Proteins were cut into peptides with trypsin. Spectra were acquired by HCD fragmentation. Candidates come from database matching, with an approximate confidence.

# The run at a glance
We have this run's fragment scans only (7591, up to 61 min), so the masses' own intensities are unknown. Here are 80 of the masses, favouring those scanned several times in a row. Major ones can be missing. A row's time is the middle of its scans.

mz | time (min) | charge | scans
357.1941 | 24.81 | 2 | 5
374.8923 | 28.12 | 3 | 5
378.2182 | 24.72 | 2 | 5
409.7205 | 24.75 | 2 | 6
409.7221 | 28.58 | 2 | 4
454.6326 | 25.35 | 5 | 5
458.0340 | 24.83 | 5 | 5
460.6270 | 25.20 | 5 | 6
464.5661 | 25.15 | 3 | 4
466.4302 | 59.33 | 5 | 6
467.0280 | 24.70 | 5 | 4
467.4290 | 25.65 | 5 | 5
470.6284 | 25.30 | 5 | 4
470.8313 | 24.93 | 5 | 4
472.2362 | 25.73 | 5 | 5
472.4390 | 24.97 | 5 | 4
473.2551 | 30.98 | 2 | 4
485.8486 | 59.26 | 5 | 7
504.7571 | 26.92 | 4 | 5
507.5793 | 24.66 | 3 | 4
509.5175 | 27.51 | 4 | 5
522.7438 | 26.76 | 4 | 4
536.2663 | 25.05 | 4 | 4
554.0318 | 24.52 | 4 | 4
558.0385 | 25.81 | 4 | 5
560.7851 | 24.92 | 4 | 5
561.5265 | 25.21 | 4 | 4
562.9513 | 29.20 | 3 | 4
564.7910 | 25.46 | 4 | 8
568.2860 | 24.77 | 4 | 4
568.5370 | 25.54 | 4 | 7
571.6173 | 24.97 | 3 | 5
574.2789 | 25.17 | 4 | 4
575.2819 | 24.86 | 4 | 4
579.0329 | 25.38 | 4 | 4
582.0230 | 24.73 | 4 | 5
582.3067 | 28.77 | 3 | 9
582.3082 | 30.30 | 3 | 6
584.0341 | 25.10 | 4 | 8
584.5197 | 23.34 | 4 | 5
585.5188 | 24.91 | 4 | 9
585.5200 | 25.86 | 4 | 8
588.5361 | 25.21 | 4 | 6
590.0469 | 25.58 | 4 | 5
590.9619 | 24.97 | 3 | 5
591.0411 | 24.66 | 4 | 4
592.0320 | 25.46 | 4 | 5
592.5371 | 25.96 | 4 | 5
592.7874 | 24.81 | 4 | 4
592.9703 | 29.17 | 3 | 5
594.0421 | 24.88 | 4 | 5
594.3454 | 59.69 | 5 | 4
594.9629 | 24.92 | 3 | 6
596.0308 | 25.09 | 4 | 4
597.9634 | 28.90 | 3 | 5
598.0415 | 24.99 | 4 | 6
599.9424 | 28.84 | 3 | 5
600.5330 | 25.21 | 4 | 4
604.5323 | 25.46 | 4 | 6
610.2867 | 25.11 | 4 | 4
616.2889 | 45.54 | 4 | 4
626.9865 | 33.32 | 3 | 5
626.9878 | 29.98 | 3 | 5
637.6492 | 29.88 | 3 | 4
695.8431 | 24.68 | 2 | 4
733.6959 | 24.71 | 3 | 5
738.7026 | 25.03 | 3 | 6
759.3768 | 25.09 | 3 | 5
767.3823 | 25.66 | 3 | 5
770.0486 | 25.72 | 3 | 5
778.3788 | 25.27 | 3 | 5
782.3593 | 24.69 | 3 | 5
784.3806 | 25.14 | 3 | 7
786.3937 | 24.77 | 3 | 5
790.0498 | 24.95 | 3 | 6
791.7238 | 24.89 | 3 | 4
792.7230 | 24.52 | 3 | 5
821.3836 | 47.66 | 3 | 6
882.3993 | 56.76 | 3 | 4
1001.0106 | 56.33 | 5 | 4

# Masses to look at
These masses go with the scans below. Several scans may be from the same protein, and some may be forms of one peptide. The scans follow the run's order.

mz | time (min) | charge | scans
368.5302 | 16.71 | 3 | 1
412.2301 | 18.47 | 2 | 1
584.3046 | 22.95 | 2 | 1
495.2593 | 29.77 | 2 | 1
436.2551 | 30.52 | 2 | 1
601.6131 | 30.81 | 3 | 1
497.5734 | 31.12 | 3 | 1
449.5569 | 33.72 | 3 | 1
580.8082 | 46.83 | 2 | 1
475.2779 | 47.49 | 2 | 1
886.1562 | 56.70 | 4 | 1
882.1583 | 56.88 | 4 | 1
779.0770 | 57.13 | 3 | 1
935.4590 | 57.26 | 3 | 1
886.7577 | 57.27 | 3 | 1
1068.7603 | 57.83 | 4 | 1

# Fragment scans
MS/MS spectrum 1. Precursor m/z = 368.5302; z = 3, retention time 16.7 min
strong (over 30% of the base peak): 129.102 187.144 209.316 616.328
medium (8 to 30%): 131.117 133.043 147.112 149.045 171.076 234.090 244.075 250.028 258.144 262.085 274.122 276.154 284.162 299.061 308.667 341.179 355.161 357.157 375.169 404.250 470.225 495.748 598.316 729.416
Peak assignments:
147.112	y1 +K
276.154	y2 +E
404.250	y3 +K
616.328	y5 +PD
308.667	y5^2
729.416	y6 +L
495.748	y8^2 +C(+57.02)T
274.122	b2 +IC(+57.02)
375.169	b3 +T
129.102	y1-H2O
258.144	y2-H2O
598.316	y5-H2O
357.157	b3-H2O
234.090	int C(+57.02)T-CO
244.075	int C(+57.02)T-H2O
262.085	int C(+57.02)T
341.179	int PDK
470.225	int PDKE
133.043	Imm-C(cam)
Call: IC(+57.02)TLPDKEK (prob. 99%)

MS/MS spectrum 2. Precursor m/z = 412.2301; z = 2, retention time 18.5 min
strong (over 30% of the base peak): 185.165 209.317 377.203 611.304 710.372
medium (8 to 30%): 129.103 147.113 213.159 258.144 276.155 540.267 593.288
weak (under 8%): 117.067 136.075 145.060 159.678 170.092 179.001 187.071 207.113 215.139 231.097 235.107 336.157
Peak assignments:
147.113	y1 +K
276.155	y2 +E
377.203	y3 +T
540.267	y4 +Y
611.304	y5 +A
710.372	y6 +V
213.159	b2 +IV
129.103	y1-H2O
258.144	y2-H2O
593.288	y5-H2O
185.165	a2
207.113	int AY-CO
231.097	int TE
235.107	int AY
336.157	int AYT
136.075	Imm-Y
Call: IVAYTEK (prob. 99%)

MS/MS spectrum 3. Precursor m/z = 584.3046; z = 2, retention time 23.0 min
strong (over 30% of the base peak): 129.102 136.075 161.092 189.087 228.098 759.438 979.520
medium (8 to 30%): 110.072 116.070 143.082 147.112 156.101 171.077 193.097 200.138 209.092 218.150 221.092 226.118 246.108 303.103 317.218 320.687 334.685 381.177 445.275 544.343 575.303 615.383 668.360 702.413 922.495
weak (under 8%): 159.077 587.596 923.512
Peak assignments:
147.112	y1 +K
218.150	y2 +A
317.218	y3 +V
445.275	y4 +Q
544.343	y5 +V
615.383	y6 +A
702.413	y7 +S
759.438	y8 +G
922.495	y9 +Y
979.520	y10 +G
189.087	b2 +ST
246.108	b3 +G
129.102	y1-H2O
200.138	y2-H2O
171.077	b2-H2O
228.098	b3-H2O
161.092	a2
575.303	precursor-H2O^2
159.077	int TG
193.097	int GY-CO
221.092	int GY
136.075	Imm-Y
Call: STGYGSAVQVAK (prob. 99%)

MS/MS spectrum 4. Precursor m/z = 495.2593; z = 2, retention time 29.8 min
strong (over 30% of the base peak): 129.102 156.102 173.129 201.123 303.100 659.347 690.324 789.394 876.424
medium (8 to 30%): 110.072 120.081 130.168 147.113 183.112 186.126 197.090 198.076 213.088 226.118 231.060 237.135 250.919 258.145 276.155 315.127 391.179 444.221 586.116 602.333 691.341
Peak assignments:
147.113	y1 +K
276.155	y2 +E
391.179	y3 +D
690.324	y6 +GLE
789.394	y7 +V
876.424	y8 +S
201.123	b2 +LS
129.102	y1-H2O
258.145	y2-H2O
183.112	b2-H2O
173.129	a2
Call: LSVGLEDEK (prob. 99%)

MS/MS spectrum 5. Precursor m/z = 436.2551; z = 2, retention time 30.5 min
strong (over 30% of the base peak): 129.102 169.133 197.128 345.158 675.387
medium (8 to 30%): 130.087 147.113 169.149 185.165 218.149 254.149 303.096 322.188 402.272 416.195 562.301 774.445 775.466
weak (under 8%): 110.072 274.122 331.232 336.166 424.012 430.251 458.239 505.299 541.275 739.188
Peak assignments:
147.113	y1 +K
218.149	y2 +A
331.232	y3 +I
402.272	y4 +A
562.301	y5 +C(+57.02)
675.387	y6 +L
774.445	y7 +V
197.128	b2 +PV
541.275	b5 +LC(+57.02)A
129.102	y1-H2O
130.087	y1-NH3
169.133	a2
274.122	int LC(+57.02)
345.158	int LC(+57.02)A
416.195	int C(+57.02)AIA
458.239	int LC(+57.02)AI
Call: PVLC(+57.02)AIAK (prob. 99%)

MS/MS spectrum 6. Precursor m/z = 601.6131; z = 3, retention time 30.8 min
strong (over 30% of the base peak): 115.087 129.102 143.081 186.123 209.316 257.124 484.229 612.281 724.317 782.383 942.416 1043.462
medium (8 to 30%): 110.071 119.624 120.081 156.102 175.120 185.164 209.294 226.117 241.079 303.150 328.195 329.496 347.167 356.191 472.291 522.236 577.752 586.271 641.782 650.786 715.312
Peak assignments:
175.120	y1 +R
347.167	y3 +GD
484.229	y4 +H
612.281	y5 +Q
782.383	y7 +GL
942.416	y8 +C(+57.02)
1043.462	y9 +T
522.236	y9^2
586.271	y10^2 +Q
650.786	y11^2 +E
724.317	y12^2 +F
143.081	b2 +AA
257.124	b3 +N
356.191	b4 +V
577.752	y10-NH3^2
641.782	y11-H2O^2
715.312	y12-H2O^2
115.087	a2
328.195	a4
110.071	Imm-H
120.081	Imm-F
Call: AANVFEQTC(+57.02)GLQHGDR (prob. 99%)

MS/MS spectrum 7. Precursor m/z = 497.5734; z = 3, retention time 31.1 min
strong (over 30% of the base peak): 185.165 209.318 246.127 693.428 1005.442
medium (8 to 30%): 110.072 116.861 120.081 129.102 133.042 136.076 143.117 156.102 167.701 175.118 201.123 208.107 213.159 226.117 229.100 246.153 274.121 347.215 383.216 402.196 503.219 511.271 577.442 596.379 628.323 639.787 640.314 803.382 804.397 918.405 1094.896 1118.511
Peak assignments:
175.118	y1 +R
246.153	y2 +A
383.216	y3 +H
511.271	y4 +Q
640.314	y5 +E
803.382	y6 +Y
402.196	y6^2
918.405	y7 +D
1005.442	y8 +S
503.219	y8^2
1118.511	y9 +I
639.787	y10^2 +C(+57.02)
213.159	b2 +LV
185.165	a2
201.123	int IS
246.127	int C(+57.02)I-CO
274.121	int C(+57.02)I
110.072	Imm-H
133.042	Imm-C(cam)
136.076	Imm-Y
Call: LVC(+57.02)ISDYEQHAR (prob. 99%)

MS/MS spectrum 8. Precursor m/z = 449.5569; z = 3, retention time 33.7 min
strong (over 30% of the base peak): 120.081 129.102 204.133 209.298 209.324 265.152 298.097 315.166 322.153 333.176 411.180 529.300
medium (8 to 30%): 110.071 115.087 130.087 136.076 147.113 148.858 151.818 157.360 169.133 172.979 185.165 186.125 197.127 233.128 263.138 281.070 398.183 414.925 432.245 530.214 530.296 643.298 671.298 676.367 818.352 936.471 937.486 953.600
Peak assignments:
147.113	y1 +K
204.133	y2 +G
333.176	y3 +E
432.245	y4 +V
529.300	y5 +P
265.152	y5^2
676.367	y6 +F
936.471	y8 +PY
411.180	b3 +LC(+57.02)H
671.298	b5 +PY
818.352	b6 +F
129.102	y1-H2O
130.087	y1-NH3
186.125	y2-H2O
315.166	y3-H2O
643.298	a5
169.133	int PV-CO
197.127	int PV
298.097	int C(+57.02)H
398.183	int HPY
110.071	Imm-H
120.081	Imm-F
136.076	Imm-Y
Call: LC(+57.02)HPYFPVEGK (prob. 99%)

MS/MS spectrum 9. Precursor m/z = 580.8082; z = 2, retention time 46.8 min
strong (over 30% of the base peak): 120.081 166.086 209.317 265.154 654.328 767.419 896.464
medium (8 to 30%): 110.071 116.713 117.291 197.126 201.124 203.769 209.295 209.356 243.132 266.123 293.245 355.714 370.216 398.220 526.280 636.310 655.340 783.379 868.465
Peak assignments:
166.086	y1 +F
265.154	y2 +V
398.220	b3 +IFH
526.280	b4 +Q
654.328	b5 +Q
767.419	b6 +L
896.464	b7 +E
868.465	a7
243.132	int LE
266.123	int HQ
110.071	Imm-H
120.081	Imm-F
Call: IFHQQLEVF (prob. 99%)

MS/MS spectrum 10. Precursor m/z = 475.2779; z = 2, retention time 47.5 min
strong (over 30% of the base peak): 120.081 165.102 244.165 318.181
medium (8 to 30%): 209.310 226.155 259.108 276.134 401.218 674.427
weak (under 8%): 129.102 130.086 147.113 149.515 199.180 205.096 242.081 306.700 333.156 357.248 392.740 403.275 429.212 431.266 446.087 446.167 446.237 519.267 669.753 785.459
Peak assignments:
147.113	y1 +K
244.165	y2 +P
357.248	y3 +I
674.427	y6 +GFL
276.134	b2 +FQ
333.156	b3 +G
129.102	y1-H2O
130.086	y1-NH3
226.155	y2-H2O
785.459	y7-NH3
259.108	b2-NH3
205.096	int GF
318.181	int GFL
431.266	int GFLI
446.237	int QGFL
120.081	Imm-F
Call: FQGFLIPK (prob. 98%)

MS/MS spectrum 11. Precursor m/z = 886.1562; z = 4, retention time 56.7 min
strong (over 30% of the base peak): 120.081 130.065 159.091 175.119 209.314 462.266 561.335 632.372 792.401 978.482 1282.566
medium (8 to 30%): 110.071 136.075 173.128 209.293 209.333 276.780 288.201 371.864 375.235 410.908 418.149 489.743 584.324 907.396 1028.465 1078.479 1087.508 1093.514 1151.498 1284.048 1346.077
Peak assignments:
175.119	y1 +R
288.201	y2 +I
375.235	y3 +S
462.266	y4 +S
561.335	y5 +V
632.372	y6 +A
792.401	y7 +C(+57.02)
978.482	y8 +W
489.743	y8^2
1093.514	y9 +D
1282.566	b23^2
1028.465	b19-H2O^2
110.071	Imm-H
120.081	Imm-F
136.075	Imm-Y
159.091	Imm-W
Call: FDEHGIM(+15.99)VLGC(+57.02)GPYHIGSSVEFDWC(+57.02)AVSSIR (prob. 80%)

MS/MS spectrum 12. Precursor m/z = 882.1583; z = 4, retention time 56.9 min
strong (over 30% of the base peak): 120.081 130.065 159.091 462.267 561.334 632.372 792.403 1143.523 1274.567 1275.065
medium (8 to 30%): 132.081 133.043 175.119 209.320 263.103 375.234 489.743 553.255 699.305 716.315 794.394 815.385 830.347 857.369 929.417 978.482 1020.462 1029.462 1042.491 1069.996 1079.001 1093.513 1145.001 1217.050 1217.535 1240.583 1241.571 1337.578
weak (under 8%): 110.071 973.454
Peak assignments:
175.119	y1 +R
375.234	y3 +SI
462.267	y4 +S
561.334	y5 +V
632.372	y6 +A
792.403	y7 +C(+57.02)
978.482	y8 +W
489.743	y8^2
1093.513	y9 +D
1240.583	y10 +F
263.103	b2 +FD
699.305	b6
830.347	b7 +M
929.417	b8 +V
1042.491	b9 +L
857.369	b15^2
1029.462	b19^2
1079.001	b20^2 +V
1143.523	b21^2 +E
1217.050	b22^2 +F
1274.567	b23^2 +D
1020.462	b19-H2O^2
1069.996	b20-H2O^2
110.071	Imm-H
120.081	Imm-F
133.043	Imm-C(cam)
159.091	Imm-W
1275.065	b23^2 isotope
Call: FDEHGIMVLGC(+57.02)GPYHIGSSVEFDWC(+57.02)AVSSIR (prob. 99%)

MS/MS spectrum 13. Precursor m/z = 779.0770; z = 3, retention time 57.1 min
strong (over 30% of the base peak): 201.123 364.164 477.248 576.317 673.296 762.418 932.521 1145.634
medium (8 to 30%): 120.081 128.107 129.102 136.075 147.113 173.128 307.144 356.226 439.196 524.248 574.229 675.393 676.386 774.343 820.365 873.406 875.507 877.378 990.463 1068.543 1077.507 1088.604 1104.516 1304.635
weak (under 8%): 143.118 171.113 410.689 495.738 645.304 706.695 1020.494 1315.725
Peak assignments:
147.113	y1 +K
307.144	y2 +C(+57.02)
364.164	y3 +G
477.248	y4 +I
576.317	y5 +V
675.393	y6 +V
762.418	y7 +S
875.507	y8 +L
932.521	y9 +G
1088.604	y11 +GV
1145.634	y12 +G
1315.725	y14 +GL
201.123	b2 +VT
774.343	b8
873.406	b9 +V
1020.494	b10 +F
1077.507	b11 +G
1304.635	b14 +LGG
129.102	y1-H2O
173.128	a2
143.118	int AV-CO
171.113	int AV
574.229	int PGSTC(+57.02)A
120.081	Imm-F
Call: VTPGSTC(+57.02)AVFGLGGVGLSVVIGC(+57.02)K (prob. 99%)

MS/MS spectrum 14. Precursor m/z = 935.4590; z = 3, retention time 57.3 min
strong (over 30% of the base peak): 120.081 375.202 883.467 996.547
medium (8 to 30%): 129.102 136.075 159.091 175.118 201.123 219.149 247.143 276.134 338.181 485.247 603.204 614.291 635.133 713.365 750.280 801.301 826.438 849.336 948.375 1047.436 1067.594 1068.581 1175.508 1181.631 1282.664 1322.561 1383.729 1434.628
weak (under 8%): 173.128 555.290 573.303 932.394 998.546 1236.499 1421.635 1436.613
Peak assignments:
175.118	y1 +R
338.181	y2 +Y
485.247	y3 +F
614.291	y4 +E
713.365	y5 +V
826.438	y6 +L
883.467	y7 +G
996.547	y8 +L
1067.594	y9 +A
1181.631	y10 +N
1282.664	y11 +T
1383.729	y12 +T
247.143	b2 +VF
375.202	b3 +Q
573.303	b5 +PT
1175.508	b10
1322.561	b11 +F
1421.635	b12 +V
555.290	b5-H2O
219.149	a2
173.128	int VT-CO
201.123	int VT
276.134	int FQ
603.204	int PC(+57.02)SEE
120.081	Imm-F
136.075	Imm-Y
Call: VFQPTPC(+57.02)SEEFVTTNALGLVEFYR (prob. 99%)

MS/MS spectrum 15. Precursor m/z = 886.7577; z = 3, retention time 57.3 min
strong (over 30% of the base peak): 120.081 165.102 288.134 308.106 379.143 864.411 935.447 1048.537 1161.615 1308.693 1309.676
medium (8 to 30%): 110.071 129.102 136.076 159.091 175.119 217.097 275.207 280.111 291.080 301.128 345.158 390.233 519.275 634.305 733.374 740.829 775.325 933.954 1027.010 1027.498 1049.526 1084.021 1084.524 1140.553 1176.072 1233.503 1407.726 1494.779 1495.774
Peak assignments:
275.207	y2 +KK
390.233	y3 +D
519.275	y4 +E
634.305	y5 +D
733.374	y6 +V
864.411	y7 +M
935.447	y8 +A
1048.537	y9 +L
1161.615	y10 +I
1308.693	y11 +F
1494.779	y13 +SV
933.954	y16^2 +EDQ
1027.010	y17^2 +W
1084.021	y18^2 +N
1140.553	y19^2 +L
1176.072	y20^2 +A
308.106	b2 +FC(+57.02)
379.143	b3 +A
129.102	y1-H2O
775.325	b6-NH3
1233.503	b10-H2O
280.111	a2
301.128	int NW
345.158	int C(+57.02)AL
120.081	Imm-F
159.091	Imm-W
1084.524	y18^2 isotope
1495.774	y13 isotope
Call: FC(+57.02)ALNWEDQSVFILAMVDEDKK (prob. 99%)

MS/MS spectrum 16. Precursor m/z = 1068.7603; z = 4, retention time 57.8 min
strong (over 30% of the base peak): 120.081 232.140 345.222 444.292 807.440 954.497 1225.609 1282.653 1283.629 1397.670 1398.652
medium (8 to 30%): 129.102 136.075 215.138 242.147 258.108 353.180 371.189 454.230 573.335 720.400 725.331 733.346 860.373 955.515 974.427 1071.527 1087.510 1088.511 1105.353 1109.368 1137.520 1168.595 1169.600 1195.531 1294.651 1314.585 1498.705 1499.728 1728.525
Peak assignments:
232.140	y2 +GR
345.222	y3 +I
444.292	y4 +V
573.335	y5 +E
720.400	y6 +F
807.440	y7 +S
954.497	y8 +F
1168.595	y10 +VD
1225.609	y11 +G
1282.653	y12 +G
1397.670	y13 +D
1498.705	y14 +T
1283.629	y23^2
371.189	b4
860.373	b8
974.427	b9 +N
1314.585	b12 +PQD
1087.510	b19^2
353.180	b4-H2O
454.230	b5-H2O
215.138	a2
242.147	int IQ
258.108	int QE
733.346	int PQDYTK
120.081	Imm-F
136.075	Imm-Y
1169.600	y10 isotope
Call: ELGATDC(+57.02)INPQDYTKPIQEVLQEMTDGGVDFSFEVIGR (prob. 90%)

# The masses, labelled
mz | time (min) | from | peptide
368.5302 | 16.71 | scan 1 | IC(+57.02)TLPDKEK
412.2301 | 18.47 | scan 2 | IVAYTEK
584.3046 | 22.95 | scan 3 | STGYGSAVQVAK
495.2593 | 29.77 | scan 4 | LSVGLEDEK
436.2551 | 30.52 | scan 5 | PVLC(+57.02)AIAK
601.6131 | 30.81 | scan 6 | AANVFEQTC(+57.02)GLQHGDR
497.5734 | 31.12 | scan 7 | LVC(+57.02)ISDYEQHAR
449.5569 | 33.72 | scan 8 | LC(+57.02)HPYFPVEGK
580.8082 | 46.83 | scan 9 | IFHQQLEVF
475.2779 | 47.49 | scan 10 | FQGFLIPK
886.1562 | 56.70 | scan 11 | FDEHGIM(+15.99)VLGC(+57.02)GPYHIGSSVEFDWC(+57.02)AVSSIR (uncertain)
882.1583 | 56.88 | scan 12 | FDEHGIMVLGC(+57.02)GPYHIGSSVEFDWC(+57.02)AVSSIR
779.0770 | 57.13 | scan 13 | VTPGSTC(+57.02)AVFGLGGVGLSVVIGC(+57.02)K
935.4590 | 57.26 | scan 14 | VFQPTPC(+57.02)SEEFVTTNALGLVEFYR
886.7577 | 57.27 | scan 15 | FC(+57.02)ALNWEDQSVFILAMVDEDKK
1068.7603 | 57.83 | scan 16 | ELGATDC(+57.02)INPQDYTKPIQEVLQEMTDGGVDFSFEVIGR